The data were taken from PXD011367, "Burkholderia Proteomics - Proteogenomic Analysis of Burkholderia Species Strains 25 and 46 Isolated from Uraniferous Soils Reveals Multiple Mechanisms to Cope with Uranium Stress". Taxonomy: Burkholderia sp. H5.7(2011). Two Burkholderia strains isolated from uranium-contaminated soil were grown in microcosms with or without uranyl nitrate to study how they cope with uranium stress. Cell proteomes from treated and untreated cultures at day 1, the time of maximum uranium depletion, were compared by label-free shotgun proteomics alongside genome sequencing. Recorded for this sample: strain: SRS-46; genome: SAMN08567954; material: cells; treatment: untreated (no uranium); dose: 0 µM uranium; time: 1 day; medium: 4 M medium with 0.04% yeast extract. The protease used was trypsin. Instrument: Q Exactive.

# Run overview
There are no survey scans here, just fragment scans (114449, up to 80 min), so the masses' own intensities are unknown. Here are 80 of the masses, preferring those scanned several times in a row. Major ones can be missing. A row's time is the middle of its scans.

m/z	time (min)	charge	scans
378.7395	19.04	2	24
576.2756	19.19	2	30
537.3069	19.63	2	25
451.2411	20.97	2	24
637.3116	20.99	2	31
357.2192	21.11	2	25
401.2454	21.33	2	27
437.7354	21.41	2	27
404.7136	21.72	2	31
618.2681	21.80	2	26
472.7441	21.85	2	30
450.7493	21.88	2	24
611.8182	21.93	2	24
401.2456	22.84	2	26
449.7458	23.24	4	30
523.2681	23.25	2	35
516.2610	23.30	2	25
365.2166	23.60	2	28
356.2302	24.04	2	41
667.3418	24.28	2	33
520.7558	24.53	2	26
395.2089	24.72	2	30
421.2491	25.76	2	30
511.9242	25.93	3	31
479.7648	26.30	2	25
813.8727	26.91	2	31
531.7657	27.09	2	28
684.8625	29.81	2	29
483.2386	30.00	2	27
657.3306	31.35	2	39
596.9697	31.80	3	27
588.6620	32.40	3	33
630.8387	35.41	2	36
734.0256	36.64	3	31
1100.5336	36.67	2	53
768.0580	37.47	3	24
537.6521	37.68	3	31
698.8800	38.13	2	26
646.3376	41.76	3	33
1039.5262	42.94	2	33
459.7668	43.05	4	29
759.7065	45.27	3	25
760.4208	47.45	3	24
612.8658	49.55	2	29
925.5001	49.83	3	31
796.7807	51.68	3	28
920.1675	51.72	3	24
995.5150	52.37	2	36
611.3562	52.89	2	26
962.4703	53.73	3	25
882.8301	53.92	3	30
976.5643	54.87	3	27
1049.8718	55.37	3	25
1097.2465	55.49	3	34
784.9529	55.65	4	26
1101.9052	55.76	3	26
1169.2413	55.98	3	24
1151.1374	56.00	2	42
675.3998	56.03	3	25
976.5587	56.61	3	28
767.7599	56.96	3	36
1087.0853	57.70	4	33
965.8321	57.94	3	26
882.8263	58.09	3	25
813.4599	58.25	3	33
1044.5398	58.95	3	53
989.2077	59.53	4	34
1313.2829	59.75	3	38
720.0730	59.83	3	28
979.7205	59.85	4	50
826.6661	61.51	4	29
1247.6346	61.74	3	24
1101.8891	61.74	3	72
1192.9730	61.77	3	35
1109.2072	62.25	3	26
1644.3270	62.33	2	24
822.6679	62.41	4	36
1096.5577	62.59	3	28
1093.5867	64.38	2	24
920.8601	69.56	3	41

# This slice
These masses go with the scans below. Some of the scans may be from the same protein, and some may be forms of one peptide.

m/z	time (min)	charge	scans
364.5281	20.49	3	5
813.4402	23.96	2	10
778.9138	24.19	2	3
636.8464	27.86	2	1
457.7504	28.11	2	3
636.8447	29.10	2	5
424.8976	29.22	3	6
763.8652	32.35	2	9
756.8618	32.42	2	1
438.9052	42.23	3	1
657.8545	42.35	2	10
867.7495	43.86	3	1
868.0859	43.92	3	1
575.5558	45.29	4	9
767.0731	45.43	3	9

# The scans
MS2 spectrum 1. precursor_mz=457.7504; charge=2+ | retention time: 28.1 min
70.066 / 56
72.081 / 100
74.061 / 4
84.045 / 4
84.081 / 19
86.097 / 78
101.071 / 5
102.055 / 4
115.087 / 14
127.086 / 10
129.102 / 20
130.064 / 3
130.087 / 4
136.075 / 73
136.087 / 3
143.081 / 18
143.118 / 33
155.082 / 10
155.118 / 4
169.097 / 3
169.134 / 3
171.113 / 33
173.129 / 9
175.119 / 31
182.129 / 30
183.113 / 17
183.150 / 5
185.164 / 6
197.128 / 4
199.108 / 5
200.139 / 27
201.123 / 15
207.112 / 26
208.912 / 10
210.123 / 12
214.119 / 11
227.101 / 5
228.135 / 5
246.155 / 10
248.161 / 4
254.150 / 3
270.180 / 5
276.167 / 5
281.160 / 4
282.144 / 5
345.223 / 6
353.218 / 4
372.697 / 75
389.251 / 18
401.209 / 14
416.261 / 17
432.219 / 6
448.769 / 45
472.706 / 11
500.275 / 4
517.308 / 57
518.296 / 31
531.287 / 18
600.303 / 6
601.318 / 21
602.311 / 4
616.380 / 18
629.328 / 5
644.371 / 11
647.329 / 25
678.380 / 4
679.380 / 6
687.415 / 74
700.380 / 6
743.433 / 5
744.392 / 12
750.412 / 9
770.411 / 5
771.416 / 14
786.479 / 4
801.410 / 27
Fragment assignments: 175.12: y1, 276.17: y2, 389.25: y3, 518.30: y4, 647.33: y5, 744.39: y6, 372.70: y6++, 801.41: y7, 401.21: y7++, 171.11: b2, 629.33: y5-H2O, 143.12: a2, 70.07: P immonium, 74.06: T immonium, 84.05: E-H2O immonium, 86.10: L/I immonium, 102.06: E immonium
Possible sequences:
* LGPEEITR - 0.99
Protein: DNA-directed RNA polymerase subunit beta (rpoB, A0A0J5VT28, Burkholderia cepacia)

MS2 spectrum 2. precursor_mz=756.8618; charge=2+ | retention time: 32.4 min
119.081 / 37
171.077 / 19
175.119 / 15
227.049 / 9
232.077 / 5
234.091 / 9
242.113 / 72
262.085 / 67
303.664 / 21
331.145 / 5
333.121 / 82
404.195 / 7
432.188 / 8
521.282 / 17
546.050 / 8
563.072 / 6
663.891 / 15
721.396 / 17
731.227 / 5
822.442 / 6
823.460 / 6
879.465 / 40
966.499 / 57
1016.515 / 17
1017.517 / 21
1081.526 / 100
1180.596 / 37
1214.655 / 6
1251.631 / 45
Fragment assignments: 175.12: y1, 521.28: y4, 721.40: y6, 822.44: y7, 879.47: y8, 966.50: y9, 1081.53: y10, 1180.60: y11, 1251.63: y12, 262.09: b2, 333.12: b3, 432.19: b4, 234.09: a2, 404.20: a4, 232.08: internal C(+57.02)A, 331.15: internal C(+57.02)AV
Possible sequences:
* TC(+57.02)AVDSGTTVQAFR - 0.99
Protein: DNA-directed RNA polymerase subunit beta (rpoB, A0A0J5VT28, Burkholderia cepacia)

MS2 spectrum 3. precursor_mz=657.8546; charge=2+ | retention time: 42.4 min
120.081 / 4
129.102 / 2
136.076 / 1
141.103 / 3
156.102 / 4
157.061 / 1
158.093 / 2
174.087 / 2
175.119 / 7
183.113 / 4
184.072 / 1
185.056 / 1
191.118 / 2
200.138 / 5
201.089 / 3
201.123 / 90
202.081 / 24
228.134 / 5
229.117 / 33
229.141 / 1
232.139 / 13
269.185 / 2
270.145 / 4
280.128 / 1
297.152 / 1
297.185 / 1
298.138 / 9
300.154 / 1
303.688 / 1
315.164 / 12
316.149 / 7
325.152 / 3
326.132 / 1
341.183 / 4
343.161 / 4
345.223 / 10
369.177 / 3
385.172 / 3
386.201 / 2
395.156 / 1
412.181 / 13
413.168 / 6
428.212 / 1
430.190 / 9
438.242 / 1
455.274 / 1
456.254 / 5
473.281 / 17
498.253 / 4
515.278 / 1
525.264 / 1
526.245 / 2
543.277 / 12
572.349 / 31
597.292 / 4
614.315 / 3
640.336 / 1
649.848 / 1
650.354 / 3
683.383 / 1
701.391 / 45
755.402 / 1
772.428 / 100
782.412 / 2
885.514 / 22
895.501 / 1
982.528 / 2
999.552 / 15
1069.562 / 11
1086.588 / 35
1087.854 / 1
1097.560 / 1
Fragment assignments: 175.12: y1, 232.14: y2, 345.22: y3, 473.28: y4, 572.35: y5, 701.39: y6, 772.43: y7, 885.51: y8, 999.55: y9, 1086.59: y10, 229.12: b2, 316.15: b3, 430.19: b4, 543.28: b5, 614.32: b6, 158.09: y1-NH3, 455.27: y4-H2O, 456.25: y4-NH3, 683.38: y6-H2O, 755.40: y7-NH3, 982.53: y9-NH3, 1069.56: y10-NH3, 298.14: b3-H2O, 412.18: b4-H2O, 413.17: b4-NH3, 525.26: b5-H2O, 526.25: b5-NH3, 597.29: b6-NH3, 201.12: a2, 515.28: a5, 174.09: internal SN-CO, 184.07: internal SN-H2O, 200.14: internal NL-CO, 202.08: internal SN, 228.13: internal NL, 300.15: internal AEV, 315.16: internal ISN, 386.20: internal SNLA, 428.21: internal NLAE
Possible sequences:
* DISNLAEVQLGR - 0.99
Protein: DNA-directed RNA polymerase subunit beta (rpoB, A0A0J5VT28, Burkholderia cepacia)

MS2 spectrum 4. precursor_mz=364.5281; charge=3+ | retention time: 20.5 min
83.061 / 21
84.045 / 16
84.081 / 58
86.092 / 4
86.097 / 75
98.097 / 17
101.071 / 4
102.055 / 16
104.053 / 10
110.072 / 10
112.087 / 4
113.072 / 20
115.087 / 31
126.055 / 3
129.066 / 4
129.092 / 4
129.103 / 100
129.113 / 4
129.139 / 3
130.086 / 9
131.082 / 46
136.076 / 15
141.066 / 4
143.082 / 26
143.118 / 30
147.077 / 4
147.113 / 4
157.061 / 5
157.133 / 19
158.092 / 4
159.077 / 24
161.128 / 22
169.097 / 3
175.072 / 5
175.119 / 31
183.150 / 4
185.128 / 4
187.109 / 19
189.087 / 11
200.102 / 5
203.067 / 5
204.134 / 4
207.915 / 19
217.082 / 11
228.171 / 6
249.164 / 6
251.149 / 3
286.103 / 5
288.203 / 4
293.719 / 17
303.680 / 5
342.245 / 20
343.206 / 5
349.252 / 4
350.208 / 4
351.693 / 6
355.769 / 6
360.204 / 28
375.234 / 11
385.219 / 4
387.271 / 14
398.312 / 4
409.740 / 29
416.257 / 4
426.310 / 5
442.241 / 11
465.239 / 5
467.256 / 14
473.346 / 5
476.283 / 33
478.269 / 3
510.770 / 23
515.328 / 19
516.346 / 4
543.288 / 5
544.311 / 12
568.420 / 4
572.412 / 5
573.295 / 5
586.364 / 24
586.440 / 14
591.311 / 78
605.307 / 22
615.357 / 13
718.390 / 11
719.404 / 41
Fragment assignments: 175.12: y1, 288.20: y2, 375.23: y3, 476.28: y4, 591.31: y5, 719.40: y6, 360.20: y6++, 409.74: y7++, 467.26: y8++, 510.77: y9++, 159.08: b2, 158.09: y1-NH3, 573.30: y5-H2O, 351.69: y6-NH3++, 141.07: b2-H2O, 131.08: a2, 84.08: K-NH3 immonium, 86.10: L/I immonium, 112.09: R-NH3 immonium, 129.11: R immonium
Possible sequences:
* ASDVKDTSLR - 0.99
Protein: DNA-directed RNA polymerase subunit beta (rpoB, A0A0J5VT28, Burkholderia cepacia)
Probable co-eluting peptide: ASSEIYGHTK (3+, m/z 364.85): 147.11: y1, 385.22: y3, 442.24: y4, 605.31: y5, 718.39: y6

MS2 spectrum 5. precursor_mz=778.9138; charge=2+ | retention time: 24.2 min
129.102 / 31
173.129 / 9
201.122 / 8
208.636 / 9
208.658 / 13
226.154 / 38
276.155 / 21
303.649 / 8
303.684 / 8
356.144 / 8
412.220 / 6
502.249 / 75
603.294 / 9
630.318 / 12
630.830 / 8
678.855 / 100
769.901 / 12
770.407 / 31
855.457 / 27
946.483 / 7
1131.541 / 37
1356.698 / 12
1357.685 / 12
Fragment assignments: 276.16: y2, 502.25: y4, 603.29: y5, 1131.54: y10, 630.32: y11++, 1356.70: y12, 678.86: y12++, 201.12: b2, 129.10: y1-H2O, 412.22: b8-H2O++, 173.13: a2, 769.90: precursor-H2O++, 770.41: precursor-NH3++, 226.15: internal PK, 356.14: internal PEE
Possible sequences:
* VTPKGETQLTPEEK - 0.90
Protein: DNA-directed RNA polymerase subunit beta (rpoB, A0A0J5VT28, Burkholderia cepacia)

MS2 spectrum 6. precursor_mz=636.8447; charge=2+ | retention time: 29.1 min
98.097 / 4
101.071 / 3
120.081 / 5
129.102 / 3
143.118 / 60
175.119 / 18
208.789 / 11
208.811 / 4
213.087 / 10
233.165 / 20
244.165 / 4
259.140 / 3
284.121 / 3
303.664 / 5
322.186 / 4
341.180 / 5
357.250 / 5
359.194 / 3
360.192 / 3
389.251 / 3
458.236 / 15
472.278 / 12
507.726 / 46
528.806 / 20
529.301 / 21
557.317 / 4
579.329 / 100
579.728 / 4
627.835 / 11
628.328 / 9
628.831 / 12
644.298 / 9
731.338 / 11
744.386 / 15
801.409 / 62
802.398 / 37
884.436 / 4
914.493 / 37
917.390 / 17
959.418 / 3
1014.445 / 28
Fragment assignments: none made
Possible sequences: no confident match

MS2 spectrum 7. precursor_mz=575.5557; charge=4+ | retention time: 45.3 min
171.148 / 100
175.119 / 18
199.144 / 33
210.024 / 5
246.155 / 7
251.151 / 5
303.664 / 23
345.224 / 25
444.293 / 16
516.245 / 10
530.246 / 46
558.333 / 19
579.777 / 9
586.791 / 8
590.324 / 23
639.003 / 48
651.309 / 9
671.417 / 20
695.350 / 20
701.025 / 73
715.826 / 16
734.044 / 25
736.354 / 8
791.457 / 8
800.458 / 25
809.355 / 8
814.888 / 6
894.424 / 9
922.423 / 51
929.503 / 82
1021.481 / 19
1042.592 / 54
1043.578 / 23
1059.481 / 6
Fragment assignments: 175.12: y1, 246.16: y2, 345.22: y3, 444.29: y4, 558.33: y5, 671.42: y6, 800.46: y7, 929.50: y8, 1042.59: y9, 590.32: y10++, 639.00: y16+++, 701.03: y18+++, 734.04: y19+++, 199.14: b2, 814.89: b14++, 171.15: a2, 251.15: internal IH
Possible sequences:
* VVADDRYTSIHIEELNVVAR - 0.99
Protein: DNA-directed RNA polymerase subunit beta (rpoB, A0A0J5VT28, Burkholderia cepacia)

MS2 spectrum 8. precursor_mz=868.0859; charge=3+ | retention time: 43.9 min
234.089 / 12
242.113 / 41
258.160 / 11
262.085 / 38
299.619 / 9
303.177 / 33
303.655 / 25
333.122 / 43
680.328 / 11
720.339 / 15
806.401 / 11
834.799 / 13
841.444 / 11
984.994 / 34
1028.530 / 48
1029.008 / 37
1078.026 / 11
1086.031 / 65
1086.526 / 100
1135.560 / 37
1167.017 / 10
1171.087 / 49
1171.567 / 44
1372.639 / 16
Fragment assignments: 303.18: y3, 680.33: y6, 984.99: y19++, 1086.03: y21++, 1135.56: y22++, 1171.09: y23++, 262.09: b2, 333.12: b3, 234.09: a2, 1086.53: y21++ M+1
Possible sequences:
* TC(+57.02)AVDSGTTVQ(+0.98)AFRGGVVDYVDAGR - 0.70
Protein: DNA-directed RNA polymerase subunit beta (rpoB, A0A0J5VT28, Burkholderia cepacia), if the peptide is right

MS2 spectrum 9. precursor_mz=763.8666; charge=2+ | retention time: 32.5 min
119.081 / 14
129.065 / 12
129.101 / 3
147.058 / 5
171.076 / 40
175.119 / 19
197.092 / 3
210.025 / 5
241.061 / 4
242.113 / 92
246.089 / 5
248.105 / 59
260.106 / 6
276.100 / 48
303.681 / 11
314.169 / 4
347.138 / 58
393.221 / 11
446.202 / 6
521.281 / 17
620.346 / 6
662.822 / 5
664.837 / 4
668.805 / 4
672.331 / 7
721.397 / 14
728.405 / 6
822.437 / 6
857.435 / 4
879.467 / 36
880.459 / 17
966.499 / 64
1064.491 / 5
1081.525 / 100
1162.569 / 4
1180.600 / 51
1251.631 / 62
Against scan 2, this peptide measures about 14.01 Da heavier. The peaks in common include that scan's y1, y4, y6, y8, y9, y10, y11 and y12. Moved by the same mass: that scan's b2 to 276.10, b3 to 347.14, b4 to 446.20.
Fragment assignments: 175.12: y1, 393.22: y3, 521.28: y4, 620.35: y5, 721.40: y6, 879.47: y8, 966.50: y9, 1081.53: y10, 1180.60: y11, 1251.63: y12, 276.10: b2, 347.14: b3, 446.20: b4, 1064.49: y10-NH3, 248.11: a2, 246.09: internal C(+71.04)A
Possible sequences:
* TC(+71.04)AVDSGTTVQAFR - 0.75
Protein: DNA-directed RNA polymerase subunit beta (rpoB, A0A0J5VT28, Burkholderia cepacia), if the peptide is right

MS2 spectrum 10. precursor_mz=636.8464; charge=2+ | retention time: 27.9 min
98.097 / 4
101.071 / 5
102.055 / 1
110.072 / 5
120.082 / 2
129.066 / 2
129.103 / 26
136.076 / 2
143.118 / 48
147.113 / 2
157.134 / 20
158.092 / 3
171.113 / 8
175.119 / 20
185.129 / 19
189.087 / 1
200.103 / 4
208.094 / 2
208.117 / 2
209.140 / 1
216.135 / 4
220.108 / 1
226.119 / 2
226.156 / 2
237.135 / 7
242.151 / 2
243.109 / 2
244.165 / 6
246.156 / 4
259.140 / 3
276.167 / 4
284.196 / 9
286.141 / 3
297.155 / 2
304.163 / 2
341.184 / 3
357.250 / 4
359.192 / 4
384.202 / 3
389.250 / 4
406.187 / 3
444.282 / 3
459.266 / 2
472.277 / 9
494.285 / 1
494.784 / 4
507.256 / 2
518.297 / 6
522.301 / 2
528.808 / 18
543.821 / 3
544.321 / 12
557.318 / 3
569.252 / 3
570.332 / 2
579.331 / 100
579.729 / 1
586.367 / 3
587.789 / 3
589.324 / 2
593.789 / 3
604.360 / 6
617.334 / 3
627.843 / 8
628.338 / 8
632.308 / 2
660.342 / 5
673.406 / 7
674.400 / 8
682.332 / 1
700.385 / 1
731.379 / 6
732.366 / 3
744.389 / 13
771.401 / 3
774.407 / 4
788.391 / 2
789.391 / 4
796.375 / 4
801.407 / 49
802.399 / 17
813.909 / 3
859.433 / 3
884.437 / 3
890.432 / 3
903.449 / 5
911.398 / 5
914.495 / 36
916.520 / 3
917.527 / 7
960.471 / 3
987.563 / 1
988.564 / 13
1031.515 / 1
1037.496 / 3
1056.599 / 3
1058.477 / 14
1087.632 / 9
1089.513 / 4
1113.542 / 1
Relative to scan 1, the neutral mass is about 358.19 Da heavier. Shared peaks include scan 1's y1, y2, y3, y4, y6 and y7.
Fragment assignments: 175.12: y1, 276.17: y2, 389.25: y3, 518.30: y4, 744.39: y6, 801.41: y7, 914.50: y8, 1056.60: y9, 528.81: y9++, 579.33: y10++, 359.19: b3, 472.28: b4, 884.44: b8, 158.09: y1-NH3, 259.14: y2-NH3, 341.18: b3-H2O, 189.09: a2, 444.28: a4, 627.84: precursor-H2O++, 143.12: internal LG-CO, 171.11: internal LG, 226.16: internal TK(+14.02)-H2O, 244.17: internal TK(+14.02), 357.25: internal TK(+14.02)L, 102.06: E immonium
Possible sequences:
* DTK(+14.02)LGPEEITR - 0.90
Protein: DNA-directed RNA polymerase subunit beta (rpoB, A0A0J5VT28, Burkholderia cepacia)

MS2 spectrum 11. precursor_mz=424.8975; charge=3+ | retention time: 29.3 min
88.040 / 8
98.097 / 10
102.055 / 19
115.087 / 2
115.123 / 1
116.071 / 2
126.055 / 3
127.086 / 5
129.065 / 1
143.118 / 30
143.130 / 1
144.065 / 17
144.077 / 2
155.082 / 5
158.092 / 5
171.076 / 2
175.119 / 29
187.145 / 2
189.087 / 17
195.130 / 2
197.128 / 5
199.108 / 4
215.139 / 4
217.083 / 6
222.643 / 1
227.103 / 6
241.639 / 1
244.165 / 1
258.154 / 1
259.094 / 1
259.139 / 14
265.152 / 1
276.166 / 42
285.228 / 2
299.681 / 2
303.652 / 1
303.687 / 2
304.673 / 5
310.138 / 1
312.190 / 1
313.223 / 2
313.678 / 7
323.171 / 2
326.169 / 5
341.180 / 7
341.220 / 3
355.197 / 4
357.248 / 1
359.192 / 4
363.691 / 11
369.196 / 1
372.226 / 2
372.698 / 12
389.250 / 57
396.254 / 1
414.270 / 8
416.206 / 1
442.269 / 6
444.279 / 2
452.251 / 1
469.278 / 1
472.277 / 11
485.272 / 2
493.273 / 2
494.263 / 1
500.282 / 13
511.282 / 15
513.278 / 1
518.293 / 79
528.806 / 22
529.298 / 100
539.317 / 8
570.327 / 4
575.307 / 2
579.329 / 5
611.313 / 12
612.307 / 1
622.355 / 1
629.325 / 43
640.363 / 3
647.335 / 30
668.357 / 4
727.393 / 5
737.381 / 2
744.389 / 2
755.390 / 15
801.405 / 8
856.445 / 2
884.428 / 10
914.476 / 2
The same neutral mass as scan 10, in a different charge state. Shared peaks include that scan's y1, y2, y3, y4, y6, y7, y9++ and y10++.
Fragment assignments: 175.12: y1, 276.17: y2, 389.25: y3, 195.13: y3++, 518.29: y4, 647.34: y5, 744.39: y6, 372.70: y6++, 801.41: y7, 528.81: y9++, 579.33: y10++, 217.08: b2, 359.19: b3, 472.28: b4, 529.30: b5, 265.15: b5++, 313.68: b6++, 755.39: b7, 884.43: b8, 158.09: y1-NH3, 258.15: y2-H2O, 259.14: y2-NH3, 372.23: y3-NH3, 500.28: y4-H2O, 629.33: y5-H2O, 363.69: y6-H2O++, 570.33: y10-H2O++, 341.18: b3-H2O, 511.28: b5-H2O, 304.67: b6-H2O++, 737.38: b7-H2O, 369.20: b7-H2O++, 88.04: a1, 189.09: a2, 444.28: a4, 727.39: a7, 856.45: a8, 127.09: internal GP-CO, 155.08: internal GP, 187.15: internal IT-CO, 197.13: internal IT-H2O, 199.11: internal PE-CO, 215.14: internal IT, 227.10: internal PE, 244.17: internal TK(+14.02), 259.09: internal EE, 313.22: internal K(+14.02)LG, 357.25: internal TK(+14.02)L, 414.27: internal TK(+14.02)LG, 102.06: E immonium
Possible sequences:
* DTK(+14.02)LGPEEITR - 0.90
Protein: DNA-directed RNA polymerase subunit beta (rpoB, A0A0J5VT28, Burkholderia cepacia)

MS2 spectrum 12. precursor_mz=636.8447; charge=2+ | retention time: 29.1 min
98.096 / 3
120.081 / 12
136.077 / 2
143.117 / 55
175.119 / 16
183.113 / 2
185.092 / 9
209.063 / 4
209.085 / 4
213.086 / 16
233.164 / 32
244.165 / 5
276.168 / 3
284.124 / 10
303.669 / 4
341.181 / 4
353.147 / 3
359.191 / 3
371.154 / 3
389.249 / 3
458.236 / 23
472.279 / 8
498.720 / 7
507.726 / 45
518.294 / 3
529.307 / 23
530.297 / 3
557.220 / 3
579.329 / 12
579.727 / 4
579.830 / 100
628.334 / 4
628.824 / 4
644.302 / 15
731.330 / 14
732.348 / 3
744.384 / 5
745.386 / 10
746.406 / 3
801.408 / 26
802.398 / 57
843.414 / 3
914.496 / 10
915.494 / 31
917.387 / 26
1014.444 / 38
Fragment assignments: none made
Possible sequences: unidentified

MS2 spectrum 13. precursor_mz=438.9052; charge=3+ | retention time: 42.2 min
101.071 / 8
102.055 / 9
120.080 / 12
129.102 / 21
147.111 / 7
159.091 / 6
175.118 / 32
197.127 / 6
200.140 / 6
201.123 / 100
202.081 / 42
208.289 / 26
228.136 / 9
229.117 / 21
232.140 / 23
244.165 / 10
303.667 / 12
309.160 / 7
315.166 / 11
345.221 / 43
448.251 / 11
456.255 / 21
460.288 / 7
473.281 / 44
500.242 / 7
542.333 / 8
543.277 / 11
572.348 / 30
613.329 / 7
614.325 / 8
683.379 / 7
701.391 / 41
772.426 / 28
Same neutral mass as scan 3, in a different charge state and at about the same time. The peaks in common include that scan's b5, y1, y2, y3, y4, y5, y6 and y7.
Fragment assignments: 175.12: y1, 232.14: y2, 345.22: y3, 473.28: y4, 572.35: y5, 701.39: y6, 772.43: y7, 229.12: b2, 543.28: b5, 456.26: y4-NH3, 683.38: y6-H2O, 201.12: a2, 200.14: internal NL-CO, 202.08: internal SN, 228.14: internal NL, 315.17: internal ISN, 101.07: Q immonium, 102.06: E immonium
Possible sequences:
* DISNLAEVQLGR - 0.99
Protein: DNA-directed RNA polymerase subunit beta (rpoB, A0A0J5VT28, Burkholderia cepacia)

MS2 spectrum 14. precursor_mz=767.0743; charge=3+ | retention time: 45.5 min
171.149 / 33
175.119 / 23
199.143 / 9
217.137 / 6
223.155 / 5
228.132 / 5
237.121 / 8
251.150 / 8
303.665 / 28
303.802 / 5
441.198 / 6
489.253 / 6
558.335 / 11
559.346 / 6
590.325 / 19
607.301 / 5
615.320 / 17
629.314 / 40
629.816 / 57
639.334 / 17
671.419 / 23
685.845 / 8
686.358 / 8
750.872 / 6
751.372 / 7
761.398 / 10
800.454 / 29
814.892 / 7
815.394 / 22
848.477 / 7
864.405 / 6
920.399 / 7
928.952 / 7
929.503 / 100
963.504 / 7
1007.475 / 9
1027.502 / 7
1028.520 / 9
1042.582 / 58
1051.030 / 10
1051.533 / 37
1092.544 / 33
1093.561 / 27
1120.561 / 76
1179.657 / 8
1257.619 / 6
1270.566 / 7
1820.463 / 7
The same neutral mass as scan 7, at another charge and at about the same time. Shared peaks include scan 7's b14++, y1, y5, y6, y7, y8, y9 and y10++.
Fragment assignments: 175.12: y1, 558.34: y5, 671.42: y6, 800.45: y7, 929.50: y8, 1042.58: y9, 590.33: y10++, 1051.03: y18++, 199.14: b2, 1007.48: b9, 1120.56: b10, 1257.62: b11, 629.31: b11++, 814.89: b14++, 171.15: a2, 761.40: precursor-NH3+++, 223.16: internal IH-CO, 228.13: internal LN, 251.15: internal IH, 629.82: b11++ M+1
Possible sequences:
* VVADDRYTSIHIEELNVVAR - 0.90
Protein: DNA-directed RNA polymerase subunit beta (rpoB, A0A0J5VT28, Burkholderia cepacia)

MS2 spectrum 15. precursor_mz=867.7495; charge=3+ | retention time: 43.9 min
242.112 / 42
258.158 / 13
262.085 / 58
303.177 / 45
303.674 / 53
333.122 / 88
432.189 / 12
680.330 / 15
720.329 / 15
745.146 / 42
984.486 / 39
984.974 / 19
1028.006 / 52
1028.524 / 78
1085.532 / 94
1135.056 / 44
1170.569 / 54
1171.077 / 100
Relative to scan 2, this peptide measures about 1088.52 Da heavier. Shared peaks include scan 2's b2, b3 and b4.
Fragment assignments: 303.18: y3, 680.33: y6, 984.49: y19++, 1028.01: y20++, 1085.53: y21++, 1135.06: y22++, 1170.57: y23++, 262.09: b2, 333.12: b3, 432.19: b4, 1171.08: y23++ M+1
Possible sequences:
* TC(+57.02)AVDSGTTVQAFRGGVVDYVDAGR - 0.90
Protein: DNA-directed RNA polymerase subunit beta (rpoB, A0A0J5VT28, Burkholderia cepacia)

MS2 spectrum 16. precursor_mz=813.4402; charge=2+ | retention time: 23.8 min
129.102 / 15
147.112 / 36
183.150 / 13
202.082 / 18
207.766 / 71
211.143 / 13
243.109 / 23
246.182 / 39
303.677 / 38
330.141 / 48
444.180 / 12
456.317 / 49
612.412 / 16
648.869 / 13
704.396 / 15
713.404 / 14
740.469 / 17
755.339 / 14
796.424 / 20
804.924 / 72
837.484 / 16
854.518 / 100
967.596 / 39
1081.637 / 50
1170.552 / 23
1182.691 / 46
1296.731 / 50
Fragment assignments: 147.11: y1, 246.18: y2, 456.32: y4, 612.41: y5, 740.47: y6, 854.52: y7, 967.60: y8, 1081.64: y9, 1182.69: y10, 1296.73: y11, 648.87: y11++, 202.08: b2, 330.14: b3, 444.18: b4, 1170.55: b10, 129.10: y1-H2O, 837.48: y7-NH3, 704.40: y12-NH3++, 755.34: b7-NH3, 804.92: precursor-NH3++, 183.15: internal PI-CO, 211.14: internal PI, 243.11: internal NQ
Possible sequences:
* SNQNTNINQRPIVK - 0.99
Protein: DNA-directed RNA polymerase subunit beta (rpoB, A0A0J5VT28, Burkholderia cepacia)

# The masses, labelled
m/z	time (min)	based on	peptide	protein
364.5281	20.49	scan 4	ASDVKDTSLR	rpoB
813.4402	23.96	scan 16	SNQNTNINQRPIVK	rpoB
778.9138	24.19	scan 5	VTPKGETQLTPEEK	rpoB
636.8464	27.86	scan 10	DTK(+14.02)LGPEEITR	rpoB
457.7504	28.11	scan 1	LGPEEITR	rpoB
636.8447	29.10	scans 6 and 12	unknown	-
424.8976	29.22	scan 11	DTK(+14.02)LGPEEITR	rpoB
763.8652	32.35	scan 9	TC(+71.04)AVDSGTTVQAFR (uncertain)	rpoB, if the peptide is right
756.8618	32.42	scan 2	TC(+57.02)AVDSGTTVQAFR	rpoB
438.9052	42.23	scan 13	DISNLAEVQLGR	rpoB
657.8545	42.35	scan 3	DISNLAEVQLGR	rpoB
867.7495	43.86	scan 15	TC(+57.02)AVDSGTTVQAFRGGVVDYVDAGR	rpoB
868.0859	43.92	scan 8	TC(+57.02)AVDSGTTVQ(+0.98)AFRGGVVDYVDAGR (uncertain)	rpoB, if the peptide is right
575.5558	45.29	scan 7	VVADDRYTSIHIEELNVVAR	rpoB
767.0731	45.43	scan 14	VVADDRYTSIHIEELNVVAR	rpoB

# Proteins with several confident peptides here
- Scans 1, 2, 3, 4, 5, 7, 10, 11, 13, 14, 15 and 16: 9 peptides of DNA-directed RNA polymerase subunit beta (rpoB, A0A0J5VT28, Burkholderia cepacia). These scans cover residues 713-737, 765-778, 828-870, 893-906 and 916-925 of its 1368 residues. Scans 8 and 9 may belong here too.